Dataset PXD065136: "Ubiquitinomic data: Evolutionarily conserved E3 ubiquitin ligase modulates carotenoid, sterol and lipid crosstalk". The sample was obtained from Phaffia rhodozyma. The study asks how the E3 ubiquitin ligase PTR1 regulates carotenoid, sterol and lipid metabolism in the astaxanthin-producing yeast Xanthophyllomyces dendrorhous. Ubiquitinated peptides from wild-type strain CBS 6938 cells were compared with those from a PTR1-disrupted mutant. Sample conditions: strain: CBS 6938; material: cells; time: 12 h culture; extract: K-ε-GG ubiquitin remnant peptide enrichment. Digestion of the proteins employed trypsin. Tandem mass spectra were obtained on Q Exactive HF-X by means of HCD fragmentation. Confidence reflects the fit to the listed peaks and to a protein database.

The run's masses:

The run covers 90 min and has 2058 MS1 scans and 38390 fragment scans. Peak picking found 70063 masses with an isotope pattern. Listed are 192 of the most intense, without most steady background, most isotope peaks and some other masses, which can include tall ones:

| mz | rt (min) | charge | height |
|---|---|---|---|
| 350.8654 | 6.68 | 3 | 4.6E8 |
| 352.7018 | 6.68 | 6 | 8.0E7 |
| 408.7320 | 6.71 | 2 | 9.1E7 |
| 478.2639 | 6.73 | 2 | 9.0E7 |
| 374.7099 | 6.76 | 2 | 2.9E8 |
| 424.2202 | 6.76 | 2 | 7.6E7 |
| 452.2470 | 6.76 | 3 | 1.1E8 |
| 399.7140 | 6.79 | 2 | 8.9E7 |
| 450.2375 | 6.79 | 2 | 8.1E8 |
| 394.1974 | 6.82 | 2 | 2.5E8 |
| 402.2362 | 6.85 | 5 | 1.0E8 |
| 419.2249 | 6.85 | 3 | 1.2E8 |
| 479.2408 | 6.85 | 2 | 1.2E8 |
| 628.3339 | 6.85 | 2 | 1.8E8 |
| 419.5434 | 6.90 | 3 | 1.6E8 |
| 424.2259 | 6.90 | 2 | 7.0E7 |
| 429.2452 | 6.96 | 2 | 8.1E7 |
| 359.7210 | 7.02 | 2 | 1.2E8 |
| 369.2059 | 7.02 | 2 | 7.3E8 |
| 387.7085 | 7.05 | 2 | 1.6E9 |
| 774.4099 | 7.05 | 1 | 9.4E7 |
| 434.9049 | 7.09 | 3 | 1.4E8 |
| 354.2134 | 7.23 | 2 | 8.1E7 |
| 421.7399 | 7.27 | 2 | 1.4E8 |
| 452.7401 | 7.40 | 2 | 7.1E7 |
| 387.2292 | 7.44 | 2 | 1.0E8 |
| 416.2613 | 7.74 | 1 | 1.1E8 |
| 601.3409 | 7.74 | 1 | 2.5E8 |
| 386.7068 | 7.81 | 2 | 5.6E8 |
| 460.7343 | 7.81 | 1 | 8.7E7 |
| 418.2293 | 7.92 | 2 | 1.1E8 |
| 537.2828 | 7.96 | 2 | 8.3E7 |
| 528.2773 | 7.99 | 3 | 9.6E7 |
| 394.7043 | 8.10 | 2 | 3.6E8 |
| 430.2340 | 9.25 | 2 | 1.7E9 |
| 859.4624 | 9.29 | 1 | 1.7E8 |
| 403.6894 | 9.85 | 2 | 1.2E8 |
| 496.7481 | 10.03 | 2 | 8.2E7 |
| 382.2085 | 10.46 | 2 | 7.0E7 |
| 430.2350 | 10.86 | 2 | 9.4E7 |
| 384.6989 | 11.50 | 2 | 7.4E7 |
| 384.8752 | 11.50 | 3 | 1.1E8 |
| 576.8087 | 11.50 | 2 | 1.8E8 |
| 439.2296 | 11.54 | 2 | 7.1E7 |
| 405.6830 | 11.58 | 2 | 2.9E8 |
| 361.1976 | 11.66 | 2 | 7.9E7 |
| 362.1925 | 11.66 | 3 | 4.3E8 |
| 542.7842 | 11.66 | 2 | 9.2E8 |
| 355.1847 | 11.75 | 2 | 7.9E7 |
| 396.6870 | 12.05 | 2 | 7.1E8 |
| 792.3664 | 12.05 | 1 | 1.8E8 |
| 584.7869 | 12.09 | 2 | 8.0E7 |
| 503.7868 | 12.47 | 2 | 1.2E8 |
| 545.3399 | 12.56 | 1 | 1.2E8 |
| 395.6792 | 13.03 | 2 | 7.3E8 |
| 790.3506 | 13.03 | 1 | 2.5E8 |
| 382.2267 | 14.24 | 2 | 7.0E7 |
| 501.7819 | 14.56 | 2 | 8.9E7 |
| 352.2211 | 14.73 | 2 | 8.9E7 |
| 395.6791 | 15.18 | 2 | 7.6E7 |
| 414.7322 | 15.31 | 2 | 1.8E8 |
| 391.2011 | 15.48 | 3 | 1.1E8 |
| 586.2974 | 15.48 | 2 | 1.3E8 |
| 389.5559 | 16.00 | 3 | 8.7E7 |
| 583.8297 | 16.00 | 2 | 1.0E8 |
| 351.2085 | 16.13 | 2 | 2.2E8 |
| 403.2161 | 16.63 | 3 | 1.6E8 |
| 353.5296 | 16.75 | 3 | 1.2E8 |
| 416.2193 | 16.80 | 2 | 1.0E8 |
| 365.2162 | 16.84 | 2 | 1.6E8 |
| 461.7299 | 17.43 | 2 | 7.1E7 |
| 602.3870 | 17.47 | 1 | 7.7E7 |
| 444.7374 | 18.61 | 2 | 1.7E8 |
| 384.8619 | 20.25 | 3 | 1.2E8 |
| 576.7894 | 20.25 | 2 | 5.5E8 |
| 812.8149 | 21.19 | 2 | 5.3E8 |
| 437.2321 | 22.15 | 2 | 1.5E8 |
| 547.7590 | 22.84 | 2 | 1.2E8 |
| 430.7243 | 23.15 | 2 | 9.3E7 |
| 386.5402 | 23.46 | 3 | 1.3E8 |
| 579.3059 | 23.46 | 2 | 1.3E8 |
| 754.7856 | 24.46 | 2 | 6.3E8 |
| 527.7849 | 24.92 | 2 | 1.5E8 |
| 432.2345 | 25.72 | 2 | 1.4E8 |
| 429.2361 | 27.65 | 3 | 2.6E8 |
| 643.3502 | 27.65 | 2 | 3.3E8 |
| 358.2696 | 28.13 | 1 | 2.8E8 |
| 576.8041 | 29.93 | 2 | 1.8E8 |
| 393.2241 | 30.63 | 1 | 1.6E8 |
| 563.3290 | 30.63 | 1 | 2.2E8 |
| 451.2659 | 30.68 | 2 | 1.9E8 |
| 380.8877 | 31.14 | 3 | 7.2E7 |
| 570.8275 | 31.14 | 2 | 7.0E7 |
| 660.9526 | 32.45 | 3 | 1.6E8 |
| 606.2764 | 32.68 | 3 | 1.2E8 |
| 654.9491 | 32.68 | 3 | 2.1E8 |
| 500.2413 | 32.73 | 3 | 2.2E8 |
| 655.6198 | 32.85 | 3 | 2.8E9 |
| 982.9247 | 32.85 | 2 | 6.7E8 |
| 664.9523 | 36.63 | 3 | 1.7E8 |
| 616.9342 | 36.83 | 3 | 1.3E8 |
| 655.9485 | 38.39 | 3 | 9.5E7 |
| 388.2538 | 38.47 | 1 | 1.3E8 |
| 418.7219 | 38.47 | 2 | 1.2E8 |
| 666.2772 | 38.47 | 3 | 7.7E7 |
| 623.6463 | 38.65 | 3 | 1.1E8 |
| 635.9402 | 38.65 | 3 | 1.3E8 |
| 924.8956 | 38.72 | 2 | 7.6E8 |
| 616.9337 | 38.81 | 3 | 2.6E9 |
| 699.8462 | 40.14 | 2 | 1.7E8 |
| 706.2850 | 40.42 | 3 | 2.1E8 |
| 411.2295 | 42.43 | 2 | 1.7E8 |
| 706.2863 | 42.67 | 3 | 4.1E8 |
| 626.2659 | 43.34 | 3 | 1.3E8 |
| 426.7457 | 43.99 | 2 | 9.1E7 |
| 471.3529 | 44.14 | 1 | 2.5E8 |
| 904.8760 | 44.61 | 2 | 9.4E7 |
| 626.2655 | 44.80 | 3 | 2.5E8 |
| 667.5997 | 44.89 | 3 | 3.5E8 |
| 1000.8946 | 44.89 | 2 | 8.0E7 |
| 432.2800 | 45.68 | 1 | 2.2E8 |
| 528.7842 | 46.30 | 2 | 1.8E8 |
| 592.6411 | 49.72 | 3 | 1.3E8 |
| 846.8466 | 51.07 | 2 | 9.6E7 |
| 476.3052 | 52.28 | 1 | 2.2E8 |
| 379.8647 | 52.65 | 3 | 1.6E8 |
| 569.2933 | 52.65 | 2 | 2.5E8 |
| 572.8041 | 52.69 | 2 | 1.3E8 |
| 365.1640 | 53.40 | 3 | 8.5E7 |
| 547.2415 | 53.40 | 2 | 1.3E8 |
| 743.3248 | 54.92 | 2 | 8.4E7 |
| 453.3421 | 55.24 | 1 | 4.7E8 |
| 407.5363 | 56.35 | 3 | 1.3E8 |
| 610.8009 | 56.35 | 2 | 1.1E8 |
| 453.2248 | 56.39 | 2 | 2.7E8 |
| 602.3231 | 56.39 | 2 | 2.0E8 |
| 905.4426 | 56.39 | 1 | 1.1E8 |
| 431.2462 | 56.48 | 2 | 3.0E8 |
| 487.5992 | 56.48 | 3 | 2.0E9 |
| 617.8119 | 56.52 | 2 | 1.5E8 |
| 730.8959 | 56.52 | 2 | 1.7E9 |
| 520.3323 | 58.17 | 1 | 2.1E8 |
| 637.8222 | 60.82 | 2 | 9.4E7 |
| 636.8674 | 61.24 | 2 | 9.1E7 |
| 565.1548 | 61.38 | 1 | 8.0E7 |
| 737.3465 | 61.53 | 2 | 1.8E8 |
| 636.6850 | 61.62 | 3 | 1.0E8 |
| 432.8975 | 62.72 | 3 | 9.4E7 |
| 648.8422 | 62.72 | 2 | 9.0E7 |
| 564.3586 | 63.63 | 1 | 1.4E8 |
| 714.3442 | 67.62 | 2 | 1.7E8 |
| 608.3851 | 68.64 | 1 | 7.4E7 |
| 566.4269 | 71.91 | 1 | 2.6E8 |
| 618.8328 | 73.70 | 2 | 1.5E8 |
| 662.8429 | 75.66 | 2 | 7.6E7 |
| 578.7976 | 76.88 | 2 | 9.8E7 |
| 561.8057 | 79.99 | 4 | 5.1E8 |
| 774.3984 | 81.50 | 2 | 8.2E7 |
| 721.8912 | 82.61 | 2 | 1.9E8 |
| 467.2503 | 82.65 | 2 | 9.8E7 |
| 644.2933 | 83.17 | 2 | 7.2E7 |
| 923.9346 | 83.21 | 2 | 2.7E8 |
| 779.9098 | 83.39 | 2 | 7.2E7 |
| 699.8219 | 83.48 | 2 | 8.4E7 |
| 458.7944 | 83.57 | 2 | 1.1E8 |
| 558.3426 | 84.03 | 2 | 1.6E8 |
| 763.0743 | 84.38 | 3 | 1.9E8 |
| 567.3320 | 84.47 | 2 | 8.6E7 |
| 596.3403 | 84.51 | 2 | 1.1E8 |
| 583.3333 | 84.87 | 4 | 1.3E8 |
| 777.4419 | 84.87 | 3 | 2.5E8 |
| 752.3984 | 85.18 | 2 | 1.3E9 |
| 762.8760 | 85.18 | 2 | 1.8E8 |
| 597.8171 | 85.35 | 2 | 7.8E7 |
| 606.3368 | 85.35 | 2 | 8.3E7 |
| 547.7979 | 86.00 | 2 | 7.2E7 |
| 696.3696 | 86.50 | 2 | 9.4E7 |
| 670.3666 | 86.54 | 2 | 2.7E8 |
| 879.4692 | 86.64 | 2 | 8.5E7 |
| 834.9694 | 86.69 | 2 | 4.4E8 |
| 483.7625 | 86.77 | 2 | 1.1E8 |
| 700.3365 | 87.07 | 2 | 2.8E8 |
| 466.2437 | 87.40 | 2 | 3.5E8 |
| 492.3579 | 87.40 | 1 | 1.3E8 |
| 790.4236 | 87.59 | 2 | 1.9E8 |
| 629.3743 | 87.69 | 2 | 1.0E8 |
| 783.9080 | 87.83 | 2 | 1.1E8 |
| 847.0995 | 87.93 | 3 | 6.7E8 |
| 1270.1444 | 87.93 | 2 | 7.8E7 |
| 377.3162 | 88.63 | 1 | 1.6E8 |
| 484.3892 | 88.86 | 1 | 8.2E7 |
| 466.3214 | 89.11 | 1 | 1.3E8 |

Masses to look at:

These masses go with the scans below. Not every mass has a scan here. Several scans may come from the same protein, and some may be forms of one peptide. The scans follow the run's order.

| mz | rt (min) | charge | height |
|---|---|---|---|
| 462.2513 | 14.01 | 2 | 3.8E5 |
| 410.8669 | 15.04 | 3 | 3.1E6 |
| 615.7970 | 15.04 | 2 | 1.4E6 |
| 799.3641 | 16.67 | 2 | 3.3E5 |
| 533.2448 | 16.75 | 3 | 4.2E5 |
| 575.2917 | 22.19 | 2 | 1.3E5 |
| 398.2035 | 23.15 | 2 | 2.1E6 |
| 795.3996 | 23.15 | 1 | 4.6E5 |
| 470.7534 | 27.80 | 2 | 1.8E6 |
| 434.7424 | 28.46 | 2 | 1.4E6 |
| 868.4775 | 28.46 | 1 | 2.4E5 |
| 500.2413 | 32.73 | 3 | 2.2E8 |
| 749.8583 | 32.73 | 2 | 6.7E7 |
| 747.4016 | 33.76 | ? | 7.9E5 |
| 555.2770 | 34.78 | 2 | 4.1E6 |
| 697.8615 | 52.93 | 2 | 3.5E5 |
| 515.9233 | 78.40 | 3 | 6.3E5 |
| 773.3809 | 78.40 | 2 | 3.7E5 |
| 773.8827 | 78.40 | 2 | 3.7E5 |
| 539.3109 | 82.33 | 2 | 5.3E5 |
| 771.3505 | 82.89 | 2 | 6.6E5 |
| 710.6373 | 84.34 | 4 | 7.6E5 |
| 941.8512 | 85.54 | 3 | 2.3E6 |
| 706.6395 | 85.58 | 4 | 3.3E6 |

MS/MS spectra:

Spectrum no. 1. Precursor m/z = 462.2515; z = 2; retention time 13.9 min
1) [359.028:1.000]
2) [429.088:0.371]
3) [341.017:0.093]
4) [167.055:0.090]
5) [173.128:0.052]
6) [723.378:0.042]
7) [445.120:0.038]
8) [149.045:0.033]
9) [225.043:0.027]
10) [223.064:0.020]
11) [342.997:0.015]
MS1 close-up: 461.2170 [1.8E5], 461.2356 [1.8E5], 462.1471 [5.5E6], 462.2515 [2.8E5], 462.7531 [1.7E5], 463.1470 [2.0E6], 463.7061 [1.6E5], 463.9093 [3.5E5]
Suggested sequence: TVGESFRK, about even, 60%
Fragment assignments:
ion	m/z
y(6)	723.38
a(2)	173.13

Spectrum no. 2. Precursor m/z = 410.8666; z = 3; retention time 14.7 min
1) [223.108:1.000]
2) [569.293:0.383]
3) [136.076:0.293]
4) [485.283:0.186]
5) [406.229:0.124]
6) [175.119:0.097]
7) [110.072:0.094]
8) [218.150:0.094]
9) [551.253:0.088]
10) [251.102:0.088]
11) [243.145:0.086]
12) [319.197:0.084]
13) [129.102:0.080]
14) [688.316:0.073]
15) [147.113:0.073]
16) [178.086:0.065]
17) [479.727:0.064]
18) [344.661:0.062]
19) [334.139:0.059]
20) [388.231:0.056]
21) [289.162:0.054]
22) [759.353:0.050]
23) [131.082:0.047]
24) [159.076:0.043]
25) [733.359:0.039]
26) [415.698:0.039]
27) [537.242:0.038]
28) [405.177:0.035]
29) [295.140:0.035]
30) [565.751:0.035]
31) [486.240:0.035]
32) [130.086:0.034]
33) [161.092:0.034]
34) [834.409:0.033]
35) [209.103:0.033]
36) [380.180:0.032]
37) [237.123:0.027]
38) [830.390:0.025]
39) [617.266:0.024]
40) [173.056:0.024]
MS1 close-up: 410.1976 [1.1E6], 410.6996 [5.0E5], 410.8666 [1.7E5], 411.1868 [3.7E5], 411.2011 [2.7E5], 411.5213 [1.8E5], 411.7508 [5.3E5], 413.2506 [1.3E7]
Suggested sequence: TSAHGYEPVNR, almost certain, 99%
Fragment assignments:
ion	m/z
y(1)	175.12
y(2)	289.16
y(3)	388.23
y(4)	485.28
y(4)++	243.15
y(7)	834.41
y(8)++	486.24
b(6)	617.27
a(2)	161.09
imm. H	110.07
imm. Y	136.08

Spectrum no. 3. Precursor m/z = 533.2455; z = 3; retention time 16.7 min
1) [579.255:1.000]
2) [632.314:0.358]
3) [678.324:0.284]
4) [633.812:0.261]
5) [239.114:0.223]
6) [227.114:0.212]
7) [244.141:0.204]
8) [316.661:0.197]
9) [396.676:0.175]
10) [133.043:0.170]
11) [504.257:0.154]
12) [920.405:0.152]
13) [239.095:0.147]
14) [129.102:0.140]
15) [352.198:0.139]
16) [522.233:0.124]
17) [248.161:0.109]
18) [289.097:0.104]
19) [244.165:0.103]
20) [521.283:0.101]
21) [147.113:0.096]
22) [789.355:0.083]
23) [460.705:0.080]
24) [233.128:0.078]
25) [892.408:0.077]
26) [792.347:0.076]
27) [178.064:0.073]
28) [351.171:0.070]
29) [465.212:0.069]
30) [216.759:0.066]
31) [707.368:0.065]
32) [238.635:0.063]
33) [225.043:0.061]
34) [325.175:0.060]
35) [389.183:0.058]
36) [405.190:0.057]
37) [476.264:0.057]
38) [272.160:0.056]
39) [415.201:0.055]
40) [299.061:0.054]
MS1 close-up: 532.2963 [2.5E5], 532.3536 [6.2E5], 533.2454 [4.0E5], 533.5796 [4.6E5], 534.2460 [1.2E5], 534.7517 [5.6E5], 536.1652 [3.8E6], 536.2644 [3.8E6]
Suggested sequence: SRPYQC(+57.02)QVGGGC(+57.02)TK, almost certain, 99%
Fragment assignments:
ion	m/z
y(1)	147.11
y(2)	248.16
y(4)	465.21
y(5)	522.23
y(6)	579.26
y(7)	678.32
b(2)	244.14
b(4)	504.26
b(5)	632.31
b(5)++	316.66
b(6)	792.35
b(6)++	396.68
b(7)	920.41
b(7)++	460.71
y(1)-H2O	129.10
y(8)-NH3	789.36
b(2)-NH3	227.11
a(4)	476.26
a(7)	892.41
QC(+57.02) internal	289.10
PYQ internal	389.18
imm. C(cam)	133.04

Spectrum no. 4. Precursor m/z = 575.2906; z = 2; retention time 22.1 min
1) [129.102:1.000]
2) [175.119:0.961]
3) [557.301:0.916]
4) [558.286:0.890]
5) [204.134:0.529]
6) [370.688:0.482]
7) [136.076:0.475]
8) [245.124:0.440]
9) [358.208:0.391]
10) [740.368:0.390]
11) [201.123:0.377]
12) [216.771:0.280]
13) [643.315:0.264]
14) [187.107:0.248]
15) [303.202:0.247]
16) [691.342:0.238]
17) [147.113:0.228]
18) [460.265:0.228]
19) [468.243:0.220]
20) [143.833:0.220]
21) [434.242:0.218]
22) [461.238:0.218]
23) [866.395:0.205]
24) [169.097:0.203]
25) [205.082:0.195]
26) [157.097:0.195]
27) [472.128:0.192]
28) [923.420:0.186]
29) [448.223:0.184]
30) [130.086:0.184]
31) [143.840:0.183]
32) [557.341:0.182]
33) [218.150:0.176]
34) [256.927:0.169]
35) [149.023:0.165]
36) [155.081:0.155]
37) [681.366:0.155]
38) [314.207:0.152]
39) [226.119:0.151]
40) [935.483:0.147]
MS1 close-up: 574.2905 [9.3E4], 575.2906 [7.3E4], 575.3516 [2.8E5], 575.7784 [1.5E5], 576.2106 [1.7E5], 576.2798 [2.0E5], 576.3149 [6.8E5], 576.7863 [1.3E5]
Suggested sequence: VDC(+57.02)K(+114.04)VMVGK, almost certain, 99%
Fragment assignments:
ion	m/z
y(1)	147.11
y(2)	204.13
y(3)	303.20
y(4)	434.24
y(7)	935.48
y(7)++	468.24
y(1)-H2O	129.10
y(1)-NH3	130.09
a(2)	187.11

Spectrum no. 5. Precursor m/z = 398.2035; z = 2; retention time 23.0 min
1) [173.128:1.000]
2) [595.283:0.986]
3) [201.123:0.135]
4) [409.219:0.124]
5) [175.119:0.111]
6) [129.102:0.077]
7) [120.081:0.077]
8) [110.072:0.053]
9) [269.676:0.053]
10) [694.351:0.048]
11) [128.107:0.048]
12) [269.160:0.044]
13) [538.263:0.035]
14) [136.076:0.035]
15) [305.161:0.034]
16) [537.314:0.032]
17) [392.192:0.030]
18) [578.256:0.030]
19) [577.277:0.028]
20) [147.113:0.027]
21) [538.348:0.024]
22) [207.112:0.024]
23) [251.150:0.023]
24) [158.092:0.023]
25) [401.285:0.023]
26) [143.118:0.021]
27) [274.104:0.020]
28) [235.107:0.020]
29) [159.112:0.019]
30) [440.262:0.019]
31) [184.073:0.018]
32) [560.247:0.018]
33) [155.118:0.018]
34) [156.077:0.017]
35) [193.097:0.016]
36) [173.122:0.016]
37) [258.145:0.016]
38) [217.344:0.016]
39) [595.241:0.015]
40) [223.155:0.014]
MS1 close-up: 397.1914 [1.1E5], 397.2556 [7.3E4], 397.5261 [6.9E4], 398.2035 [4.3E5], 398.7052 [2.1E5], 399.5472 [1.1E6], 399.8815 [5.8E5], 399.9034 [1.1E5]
Suggested sequence: TVGESFR, highly likely, 85%
Fragment assignments:
ion	m/z
y(1)	175.12
y(3)	409.22
y(4)	538.26
y(5)	595.28
y(6)	694.35
b(2)	201.12
b(3)	258.15
y(1)-NH3	158.09
y(2)-NH3	305.16
y(3)-NH3	392.19
y(5)-H2O	577.28
y(5)-NH3	578.26
a(2)	173.13
SF-CO internal	207.11
SF internal	235.11
GES internal	274.10
imm. F	120.08

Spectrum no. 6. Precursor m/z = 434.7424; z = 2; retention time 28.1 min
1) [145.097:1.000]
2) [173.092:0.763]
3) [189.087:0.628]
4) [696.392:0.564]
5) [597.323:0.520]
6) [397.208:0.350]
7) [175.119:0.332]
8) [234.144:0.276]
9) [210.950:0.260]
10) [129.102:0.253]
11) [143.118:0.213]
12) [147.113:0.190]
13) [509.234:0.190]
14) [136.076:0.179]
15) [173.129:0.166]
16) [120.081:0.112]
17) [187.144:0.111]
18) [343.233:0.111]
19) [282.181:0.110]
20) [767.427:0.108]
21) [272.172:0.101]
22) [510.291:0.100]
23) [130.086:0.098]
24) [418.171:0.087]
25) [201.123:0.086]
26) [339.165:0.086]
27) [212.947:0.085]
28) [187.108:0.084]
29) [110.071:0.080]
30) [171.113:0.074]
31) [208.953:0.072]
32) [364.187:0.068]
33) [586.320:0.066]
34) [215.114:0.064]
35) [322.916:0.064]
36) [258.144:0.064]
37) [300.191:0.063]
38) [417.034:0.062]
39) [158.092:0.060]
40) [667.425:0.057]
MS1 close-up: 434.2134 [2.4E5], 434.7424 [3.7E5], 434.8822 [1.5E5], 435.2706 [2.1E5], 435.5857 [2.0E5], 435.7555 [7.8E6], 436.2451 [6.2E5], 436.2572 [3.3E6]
Suggested sequence: TAVSIYSK, almost certain, 99%
Fragment assignments:
ion	m/z
y(1)	147.11
y(2)	234.14
y(3)	397.21
y(4)	510.29
y(5)	597.32
y(6)	696.39
y(7)	767.43
b(2)	173.09
y(1)-H2O	129.10
y(1)-NH3	130.09
a(2)	145.10
AV-CO internal	143.12
AV internal	171.11
SI-CO internal	173.13
VS internal	187.11
SI internal	201.12
AVS internal	258.14
VSI-H2O internal	282.18
VSI internal	300.19
SIY internal	364.19
imm. Y	136.08

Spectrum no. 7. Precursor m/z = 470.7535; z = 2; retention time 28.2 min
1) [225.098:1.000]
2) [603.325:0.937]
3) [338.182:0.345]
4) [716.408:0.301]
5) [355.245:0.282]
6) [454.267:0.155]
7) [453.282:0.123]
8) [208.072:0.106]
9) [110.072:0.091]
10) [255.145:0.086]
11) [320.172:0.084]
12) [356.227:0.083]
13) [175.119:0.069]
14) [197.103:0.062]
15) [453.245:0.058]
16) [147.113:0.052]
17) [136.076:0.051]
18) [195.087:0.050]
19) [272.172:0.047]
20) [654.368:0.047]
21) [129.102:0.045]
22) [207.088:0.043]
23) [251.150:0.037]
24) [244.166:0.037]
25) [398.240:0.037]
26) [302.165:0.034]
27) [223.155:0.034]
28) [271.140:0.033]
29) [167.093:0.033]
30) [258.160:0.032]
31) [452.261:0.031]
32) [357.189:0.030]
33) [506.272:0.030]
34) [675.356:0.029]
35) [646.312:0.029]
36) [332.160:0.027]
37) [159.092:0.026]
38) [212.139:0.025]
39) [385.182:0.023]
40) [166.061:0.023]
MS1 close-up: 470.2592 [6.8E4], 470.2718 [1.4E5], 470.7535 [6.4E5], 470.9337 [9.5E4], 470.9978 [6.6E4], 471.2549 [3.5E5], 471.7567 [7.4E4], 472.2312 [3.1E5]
Suggested sequence: SHLPYAPR, almost certain, 99%
Fragment assignments:
ion	m/z
y(1)	175.12
y(2)	272.17
y(4)	506.27
y(5)	603.33
y(5)++	302.17
y(6)	716.41
b(2)	225.10
b(3)	338.18
y(2)-NH3	255.15
b(2)-H2O	207.09
b(3)-H2O	320.17
a(2)	197.10
HL-CO internal	223.16
HL internal	251.15
PYA internal	332.16
imm. H	110.07
imm. Y	136.08

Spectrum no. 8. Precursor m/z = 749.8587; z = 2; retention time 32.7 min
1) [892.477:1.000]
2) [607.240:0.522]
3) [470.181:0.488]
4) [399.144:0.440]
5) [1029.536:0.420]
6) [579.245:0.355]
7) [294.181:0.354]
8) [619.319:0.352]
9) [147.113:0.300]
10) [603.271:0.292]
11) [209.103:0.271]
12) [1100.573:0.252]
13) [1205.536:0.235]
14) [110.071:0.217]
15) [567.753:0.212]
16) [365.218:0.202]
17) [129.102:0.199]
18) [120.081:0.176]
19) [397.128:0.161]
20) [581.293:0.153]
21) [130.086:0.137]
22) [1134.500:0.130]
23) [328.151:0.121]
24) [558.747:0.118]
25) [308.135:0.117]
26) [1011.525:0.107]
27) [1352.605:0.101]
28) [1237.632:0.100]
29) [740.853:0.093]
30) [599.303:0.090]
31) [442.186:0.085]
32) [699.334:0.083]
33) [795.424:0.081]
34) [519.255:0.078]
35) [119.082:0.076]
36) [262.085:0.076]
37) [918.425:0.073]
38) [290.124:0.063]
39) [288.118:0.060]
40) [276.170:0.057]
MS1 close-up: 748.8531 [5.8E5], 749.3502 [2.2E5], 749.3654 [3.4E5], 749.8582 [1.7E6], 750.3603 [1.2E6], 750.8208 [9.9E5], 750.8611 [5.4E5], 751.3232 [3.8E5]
Suggested sequence: TC(+57.02)HAHPTLSEAFK, almost certain, 99%
Fragment assignments:
ion	m/z
y(1)	147.11
y(2)	294.18
y(3)	365.22
y(5)	581.29
y(7)	795.42
y(8)	892.48
y(9)	1029.54
y(10)	1100.57
y(11)	1237.63
y(11)++	619.32
y(12)++	699.33
b(2)	262.09
b(3)	399.14
b(4)	470.18
b(5)	607.24
b(8)	918.43
b(10)	1134.50
b(10)++	567.75
b(11)	1205.54
b(11)++	603.27
b(12)	1352.61
y(1)-H2O	129.10
y(1)-NH3	130.09
y(2)-H2O	276.17
y(9)-H2O	1011.53
b(10)-H2O++	558.75
a(4)	442.19
a(5)	579.25
p-H2O++	740.85
HA internal	209.10
SEA internal	288.12
PTLSEA internal	599.30
imm. H	110.07
imm. F	120.08

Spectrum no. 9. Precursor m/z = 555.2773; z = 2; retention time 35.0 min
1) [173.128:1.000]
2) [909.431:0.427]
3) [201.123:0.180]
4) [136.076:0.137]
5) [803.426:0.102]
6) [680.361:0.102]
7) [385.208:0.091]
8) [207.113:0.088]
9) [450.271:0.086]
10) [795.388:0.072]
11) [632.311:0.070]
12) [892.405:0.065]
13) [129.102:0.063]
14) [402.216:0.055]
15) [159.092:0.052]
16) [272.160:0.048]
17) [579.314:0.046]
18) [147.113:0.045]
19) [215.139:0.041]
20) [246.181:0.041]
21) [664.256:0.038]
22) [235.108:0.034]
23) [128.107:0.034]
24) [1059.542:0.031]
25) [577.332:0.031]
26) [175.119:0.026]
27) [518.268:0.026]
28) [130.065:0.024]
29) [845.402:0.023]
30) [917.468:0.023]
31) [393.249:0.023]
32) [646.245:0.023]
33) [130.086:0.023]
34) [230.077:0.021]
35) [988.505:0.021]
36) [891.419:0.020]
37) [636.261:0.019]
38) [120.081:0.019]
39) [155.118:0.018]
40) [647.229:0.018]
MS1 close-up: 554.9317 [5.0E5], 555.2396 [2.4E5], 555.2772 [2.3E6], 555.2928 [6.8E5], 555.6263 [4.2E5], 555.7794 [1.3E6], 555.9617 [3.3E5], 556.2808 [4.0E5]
Suggested sequence: TVNDTEGFVK, almost certain, 99%
Fragment assignments:
ion	m/z
y(1)	147.11
y(2)	246.18
y(3)	393.25
y(4)	450.27
y(5)	579.31
y(6)	680.36
y(7)	795.39
y(8)	909.43
b(2)	201.12
y(1)-H2O	129.10
y(1)-NH3	130.09
y(8)-H2O	891.42
y(8)-NH3	892.41
a(2)	173.13
ND internal	230.08
imm. F	120.08

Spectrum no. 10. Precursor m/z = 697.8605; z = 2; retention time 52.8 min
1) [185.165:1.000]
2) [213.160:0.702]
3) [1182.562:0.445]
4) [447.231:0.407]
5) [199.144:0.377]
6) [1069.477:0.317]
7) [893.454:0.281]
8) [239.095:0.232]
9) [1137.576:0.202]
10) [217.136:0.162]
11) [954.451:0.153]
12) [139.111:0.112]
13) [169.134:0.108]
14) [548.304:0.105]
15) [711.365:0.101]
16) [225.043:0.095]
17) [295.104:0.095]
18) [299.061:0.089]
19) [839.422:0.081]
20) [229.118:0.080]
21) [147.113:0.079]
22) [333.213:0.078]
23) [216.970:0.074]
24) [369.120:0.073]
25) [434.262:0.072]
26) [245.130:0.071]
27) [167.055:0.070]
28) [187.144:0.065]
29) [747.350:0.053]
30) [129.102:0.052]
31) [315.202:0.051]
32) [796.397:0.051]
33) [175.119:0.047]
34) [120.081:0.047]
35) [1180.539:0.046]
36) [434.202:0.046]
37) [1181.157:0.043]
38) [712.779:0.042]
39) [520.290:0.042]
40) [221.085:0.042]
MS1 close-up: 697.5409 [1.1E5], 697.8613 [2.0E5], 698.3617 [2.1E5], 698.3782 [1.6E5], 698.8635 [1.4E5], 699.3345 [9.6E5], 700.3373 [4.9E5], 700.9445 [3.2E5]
Suggested sequence: IVIDDQYNTSVK, almost certain, 99%
Fragment assignments:
ion	m/z
y(1)	147.11
y(3)	333.21
y(4)	434.26
y(5)	548.30
y(6)	711.37
y(7)	839.42
y(8)	954.45
y(9)	1069.48
y(10)	1182.56
b(2)	213.16
y(1)-H2O	129.10
y(3)-H2O	315.20
a(2)	185.17
ID internal	229.12

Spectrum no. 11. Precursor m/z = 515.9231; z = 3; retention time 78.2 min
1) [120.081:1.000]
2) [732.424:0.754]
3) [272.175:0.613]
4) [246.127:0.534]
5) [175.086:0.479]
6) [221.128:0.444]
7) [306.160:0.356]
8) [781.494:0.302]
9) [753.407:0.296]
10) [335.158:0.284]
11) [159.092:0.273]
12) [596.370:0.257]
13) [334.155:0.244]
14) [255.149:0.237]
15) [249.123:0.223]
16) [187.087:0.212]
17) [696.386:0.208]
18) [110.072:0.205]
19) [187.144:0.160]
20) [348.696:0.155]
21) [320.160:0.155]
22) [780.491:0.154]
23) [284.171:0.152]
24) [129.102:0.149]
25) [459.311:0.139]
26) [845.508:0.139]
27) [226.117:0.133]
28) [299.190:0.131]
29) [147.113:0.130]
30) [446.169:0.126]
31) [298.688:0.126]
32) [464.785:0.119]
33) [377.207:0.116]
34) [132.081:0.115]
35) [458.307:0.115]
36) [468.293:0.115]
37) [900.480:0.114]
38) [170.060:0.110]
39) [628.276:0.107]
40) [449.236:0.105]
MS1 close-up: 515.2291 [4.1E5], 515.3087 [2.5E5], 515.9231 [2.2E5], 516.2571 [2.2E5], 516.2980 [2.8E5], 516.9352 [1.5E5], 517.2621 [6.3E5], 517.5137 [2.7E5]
Suggested sequence: C(+57.02)IGDVTFGPMLAHK, almost certain, 99%
Fragment assignments:
ion	m/z
y(1)	147.11
y(2)	284.17
y(4)	468.29
y(6)	696.39
y(6)++	348.70
y(7)	753.41
y(7)++	377.21
y(8)	900.48
b(4)	446.17
y(1)-H2O	129.10
b(6)-H2O	628.28
a(2)	246.13
imm. H	110.07
imm. F	120.08

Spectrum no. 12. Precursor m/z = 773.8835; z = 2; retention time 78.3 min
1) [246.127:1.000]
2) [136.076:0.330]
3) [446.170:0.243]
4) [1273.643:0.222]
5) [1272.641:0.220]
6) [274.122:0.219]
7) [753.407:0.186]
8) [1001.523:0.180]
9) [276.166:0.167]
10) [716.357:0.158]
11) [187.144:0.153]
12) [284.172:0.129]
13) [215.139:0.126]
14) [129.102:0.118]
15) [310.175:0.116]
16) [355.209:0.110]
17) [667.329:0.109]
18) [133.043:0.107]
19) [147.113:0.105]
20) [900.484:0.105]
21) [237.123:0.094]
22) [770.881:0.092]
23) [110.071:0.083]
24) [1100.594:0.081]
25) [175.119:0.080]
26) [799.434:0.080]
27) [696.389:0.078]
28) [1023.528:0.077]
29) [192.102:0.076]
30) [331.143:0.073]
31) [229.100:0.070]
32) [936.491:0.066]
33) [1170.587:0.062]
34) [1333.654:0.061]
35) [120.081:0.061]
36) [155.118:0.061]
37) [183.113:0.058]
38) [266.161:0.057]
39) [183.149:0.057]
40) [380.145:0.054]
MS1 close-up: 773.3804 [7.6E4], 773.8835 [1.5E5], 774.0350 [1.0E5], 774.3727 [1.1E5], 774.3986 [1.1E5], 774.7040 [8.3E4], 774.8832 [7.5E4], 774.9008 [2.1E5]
Suggested sequence: C(+57.02)IGDVTFGPMLAHK as its M+1 isotope, almost certain, 99%
Fragment assignments:
ion	m/z
y(1)	147.11
y(2)	284.17
y(3)	355.21
y(6)	696.39
y(7)	753.41
y(9)	1001.52
y(10)	1100.59
y(12)	1272.64
b(2)	274.12
b(3)	331.14
b(4)	446.17
y(1)-H2O	129.10
y(2)-H2O	266.16
a(1)	133.04
a(2)	246.13
PM internal	229.10
imm. H	110.07
imm. F	120.08
y(12) isotope	1273.64

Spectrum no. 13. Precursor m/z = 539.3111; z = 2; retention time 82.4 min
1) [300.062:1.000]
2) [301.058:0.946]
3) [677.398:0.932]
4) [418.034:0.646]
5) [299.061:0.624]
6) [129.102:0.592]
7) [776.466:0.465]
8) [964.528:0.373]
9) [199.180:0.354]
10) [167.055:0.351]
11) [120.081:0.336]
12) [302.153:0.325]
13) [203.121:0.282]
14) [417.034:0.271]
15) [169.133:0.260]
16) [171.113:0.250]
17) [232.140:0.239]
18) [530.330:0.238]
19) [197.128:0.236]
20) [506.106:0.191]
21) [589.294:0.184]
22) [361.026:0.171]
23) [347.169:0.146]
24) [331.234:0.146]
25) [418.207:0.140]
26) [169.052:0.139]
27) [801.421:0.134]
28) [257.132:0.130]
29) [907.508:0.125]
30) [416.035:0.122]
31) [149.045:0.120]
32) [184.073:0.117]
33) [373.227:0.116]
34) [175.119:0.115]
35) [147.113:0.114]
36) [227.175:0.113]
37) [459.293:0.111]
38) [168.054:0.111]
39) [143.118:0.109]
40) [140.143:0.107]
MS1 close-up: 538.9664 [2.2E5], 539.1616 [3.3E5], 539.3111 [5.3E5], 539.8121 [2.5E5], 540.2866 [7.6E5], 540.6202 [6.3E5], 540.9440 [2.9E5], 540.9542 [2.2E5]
Suggested sequence: LGMVFAQALK, almost certain, 99%
Fragment assignments:
ion	m/z
y(1)	147.11
y(3)	331.23
y(4)	459.29
y(5)	530.33
y(6)	677.40
y(7)	776.47
y(8)	907.51
y(9)	964.53
b(2)	171.11
b(3)	302.15
y(1)-H2O	129.10
a(2)	143.12
FAQ internal	347.17
FAQA internal	418.21
imm. F	120.08

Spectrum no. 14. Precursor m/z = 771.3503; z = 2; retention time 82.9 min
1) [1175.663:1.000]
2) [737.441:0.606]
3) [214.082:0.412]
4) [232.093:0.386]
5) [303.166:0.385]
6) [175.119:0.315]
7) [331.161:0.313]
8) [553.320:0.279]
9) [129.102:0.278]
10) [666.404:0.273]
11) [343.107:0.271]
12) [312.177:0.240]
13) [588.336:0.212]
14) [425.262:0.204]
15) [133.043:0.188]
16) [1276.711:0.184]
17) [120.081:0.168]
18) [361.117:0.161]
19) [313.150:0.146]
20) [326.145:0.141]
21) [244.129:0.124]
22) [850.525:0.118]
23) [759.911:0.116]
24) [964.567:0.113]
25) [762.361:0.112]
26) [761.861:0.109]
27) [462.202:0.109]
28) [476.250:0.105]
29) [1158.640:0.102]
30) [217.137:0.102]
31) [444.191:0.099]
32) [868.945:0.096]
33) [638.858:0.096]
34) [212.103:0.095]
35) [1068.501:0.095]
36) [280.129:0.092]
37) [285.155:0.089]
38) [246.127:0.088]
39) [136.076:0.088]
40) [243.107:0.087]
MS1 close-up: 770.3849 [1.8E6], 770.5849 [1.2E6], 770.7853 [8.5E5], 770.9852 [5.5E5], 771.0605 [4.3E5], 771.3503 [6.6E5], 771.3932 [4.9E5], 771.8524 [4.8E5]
Suggested sequence: EAC(+57.02)LDSFDKPVNF, highly likely, 90%
Fragment assignments:
ion	m/z
y(2)	280.13
y(4)	476.25
y(9)	1068.50
b(3)	361.12
b(3)-H2O	343.11
imm. F	120.08
imm. C(cam)	133.04

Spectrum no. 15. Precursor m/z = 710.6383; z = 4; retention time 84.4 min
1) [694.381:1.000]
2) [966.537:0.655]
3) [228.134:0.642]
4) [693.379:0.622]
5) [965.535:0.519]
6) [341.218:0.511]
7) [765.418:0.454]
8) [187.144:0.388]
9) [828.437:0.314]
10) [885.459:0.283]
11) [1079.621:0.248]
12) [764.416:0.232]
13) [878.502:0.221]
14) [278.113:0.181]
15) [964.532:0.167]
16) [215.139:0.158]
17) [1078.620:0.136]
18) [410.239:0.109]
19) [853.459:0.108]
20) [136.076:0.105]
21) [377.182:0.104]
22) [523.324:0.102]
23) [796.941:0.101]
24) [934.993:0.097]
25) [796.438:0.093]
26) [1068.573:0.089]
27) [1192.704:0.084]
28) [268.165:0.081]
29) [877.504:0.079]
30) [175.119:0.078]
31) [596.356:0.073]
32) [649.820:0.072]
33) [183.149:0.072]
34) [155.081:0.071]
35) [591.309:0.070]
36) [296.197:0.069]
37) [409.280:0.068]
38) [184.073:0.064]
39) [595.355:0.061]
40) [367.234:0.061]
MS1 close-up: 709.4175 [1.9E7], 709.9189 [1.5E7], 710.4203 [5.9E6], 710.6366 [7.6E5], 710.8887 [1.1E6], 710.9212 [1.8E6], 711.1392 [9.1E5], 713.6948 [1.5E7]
Suggested sequence: TIYNVLGPLVNPARPQGM(+15.99)VIGVHSYK, about even, 60%
Fragment assignments:
ion	m/z
y(15)++	828.44
y(16)++	885.46
y(17)++	934.99
y(20)++	1068.57
b(2)	215.14
b(5)	591.31
y(15)-CH4SO++	796.44
y(16)-CH4SO++	853.46
a(2)	187.14
imm. Y	136.08
y(15)-CH4SO++ isotope	796.94

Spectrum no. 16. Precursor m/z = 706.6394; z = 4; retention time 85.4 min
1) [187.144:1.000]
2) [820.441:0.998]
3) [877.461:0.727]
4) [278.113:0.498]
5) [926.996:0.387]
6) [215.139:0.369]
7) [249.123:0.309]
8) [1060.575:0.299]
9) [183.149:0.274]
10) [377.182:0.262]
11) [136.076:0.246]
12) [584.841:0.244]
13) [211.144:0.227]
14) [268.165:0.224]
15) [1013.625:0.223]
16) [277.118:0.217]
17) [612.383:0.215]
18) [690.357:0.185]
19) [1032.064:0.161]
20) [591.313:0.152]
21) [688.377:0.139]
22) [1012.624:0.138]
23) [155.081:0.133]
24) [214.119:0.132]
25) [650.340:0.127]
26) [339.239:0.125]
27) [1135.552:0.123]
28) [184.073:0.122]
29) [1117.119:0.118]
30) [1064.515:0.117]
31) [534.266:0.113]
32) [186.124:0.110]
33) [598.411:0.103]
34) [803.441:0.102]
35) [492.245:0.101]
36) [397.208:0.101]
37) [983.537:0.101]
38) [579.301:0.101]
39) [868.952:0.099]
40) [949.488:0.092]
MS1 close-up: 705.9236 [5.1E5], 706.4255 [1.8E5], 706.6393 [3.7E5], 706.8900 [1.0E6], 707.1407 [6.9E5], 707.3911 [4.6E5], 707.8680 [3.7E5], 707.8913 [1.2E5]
Suggested sequence: TIYNVLGPLVNPARPQGMVIGVHSYK, almost certain, 99%
Fragment assignments:
ion	m/z
y(3)	397.21
y(4)	534.27
y(6)	690.36
y(7)	803.44
y(15)++	820.44
y(16)++	877.46
y(17)++	927.00
y(18)++	983.54
y(19)++	1032.06
y(19)+++	688.38
y(20)++	1060.58
y(21)++	1117.12
b(2)	215.14
b(4)	492.25
b(5)	591.31
y(16)-NH3++	868.95
a(2)	187.14
GP internal	155.08
PL-CO internal	183.15
NV-CO internal	186.12
PL internal	211.14
NV internal	214.12
LGP internal	268.17
YN internal	278.11
YNV internal	377.18
imm. Y	136.08

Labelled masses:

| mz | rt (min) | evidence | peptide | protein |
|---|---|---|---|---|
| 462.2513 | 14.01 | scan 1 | TVGESFRK (uncertain) | Uncharacterized protein (A0A0F7SEB7), if the peptide is right |
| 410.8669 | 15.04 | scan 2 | TSAHGYEPVNR | Protein involved in high osmolarity signaling pathway (A0A0F7SF90) |
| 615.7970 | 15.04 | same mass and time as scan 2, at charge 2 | TSAHGYEPVNR | Protein involved in high osmolarity signaling pathway (A0A0F7SF90) |
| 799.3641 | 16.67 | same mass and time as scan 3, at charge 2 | SRPYQC(+57.02)QVGGGC(+57.02)TK | Zinc finger protein sfp1 (A0A0F7SEP2) |
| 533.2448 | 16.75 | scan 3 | SRPYQC(+57.02)QVGGGC(+57.02)TK | Zinc finger protein sfp1 (A0A0F7SEP2) |
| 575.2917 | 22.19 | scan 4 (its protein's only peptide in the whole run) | VDC(+57.02)K(+114.04)VMVGK | Clathrin mu subunit (A0A0F7SR13) (rests on one peptide) |
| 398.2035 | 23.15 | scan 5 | TVGESFR | Uncharacterized protein (A0A0F7SEB7) |
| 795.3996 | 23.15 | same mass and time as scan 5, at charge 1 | TVGESFR | Uncharacterized protein (A0A0F7SEB7) |
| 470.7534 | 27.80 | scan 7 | SHLPYAPR | Protein involved in high osmolarity signaling pathway (A0A0F7SF90) |
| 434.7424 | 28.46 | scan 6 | TAVSIYSK | Uncharacterized protein (A0A0F7SEB7) |
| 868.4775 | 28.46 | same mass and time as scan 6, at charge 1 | TAVSIYSK | Uncharacterized protein (A0A0F7SEB7) |
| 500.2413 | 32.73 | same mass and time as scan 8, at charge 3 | TC(+57.02)HAHPTLSEAFK | Dihydrolipoyl dehydrogenase (A0A0F7SML6) |
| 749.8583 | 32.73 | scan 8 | TC(+57.02)HAHPTLSEAFK | Dihydrolipoyl dehydrogenase (A0A0F7SML6) |
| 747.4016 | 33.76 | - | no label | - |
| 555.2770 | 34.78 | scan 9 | TVNDTEGFVK | Dihydrolipoyl dehydrogenase (A0A0F7SML6) |
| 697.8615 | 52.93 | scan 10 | IVIDDQYNTSVK | Dihydrolipoyl dehydrogenase (A0A0F7SML6) |
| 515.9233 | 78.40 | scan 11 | C(+57.02)IGDVTFGPMLAHK | Dihydrolipoyl dehydrogenase (A0A0F7SML6) |
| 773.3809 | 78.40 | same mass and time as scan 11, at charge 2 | C(+57.02)IGDVTFGPMLAHK | Dihydrolipoyl dehydrogenase (A0A0F7SML6) |
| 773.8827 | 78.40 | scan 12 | C(+57.02)IGDVTFGPMLAHK as its M+1 isotope | Dihydrolipoyl dehydrogenase (A0A0F7SML6) |
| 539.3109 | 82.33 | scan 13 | LGMVFAQALK | Anthranilate phosphoribosyltransferase (A0A0F7SJ56) |
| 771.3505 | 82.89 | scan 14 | EAC(+57.02)LDSFDKPVNF | Dihydrolipoyl dehydrogenase (A0A0F7SML6) |
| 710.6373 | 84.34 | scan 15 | TIYNVLGPLVNPARPQGM(+15.99)VIGVHSYK (uncertain) | Anthranilate phosphoribosyltransferase (A0A0F7SJ56), if the peptide is right |
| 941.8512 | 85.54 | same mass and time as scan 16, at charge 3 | TIYNVLGPLVNPARPQGMVIGVHSYK | Anthranilate phosphoribosyltransferase (A0A0F7SJ56) |
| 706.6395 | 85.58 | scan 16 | TIYNVLGPLVNPARPQGMVIGVHSYK | Anthranilate phosphoribosyltransferase (A0A0F7SJ56) |

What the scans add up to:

- Scans 2 and 7: 2 peptides of Protein involved in high osmolarity signaling pathway (A0A0F7SF90, Phaffia rhodozyma). These scans cover residues 168-175 and 188-198 of its 1113 residues.
- Scans 5 and 6: 2 peptides of Uncharacterized protein (A0A0F7SEB7, Phaffia rhodozyma). These scans cover residues 2-9 and 73-79 of its 95 residues. Scan 1 may belong here too.
- Scans 8, 9, 10, 11, 12 and 14: 5 peptides of Dihydrolipoyl dehydrogenase (A0A0F7SML6, Phaffia rhodozyma). These scans cover residues 871-882, 886-899, 965-974 and 1017-1042 of its 1042 residues.
- Scans 13 and 16: 2 peptides of Anthranilate phosphoribosyltransferase (A0A0F7SJ56, Phaffia rhodozyma). These scans cover residues 192-227 of its 382 residues. Scan 15 may belong here too.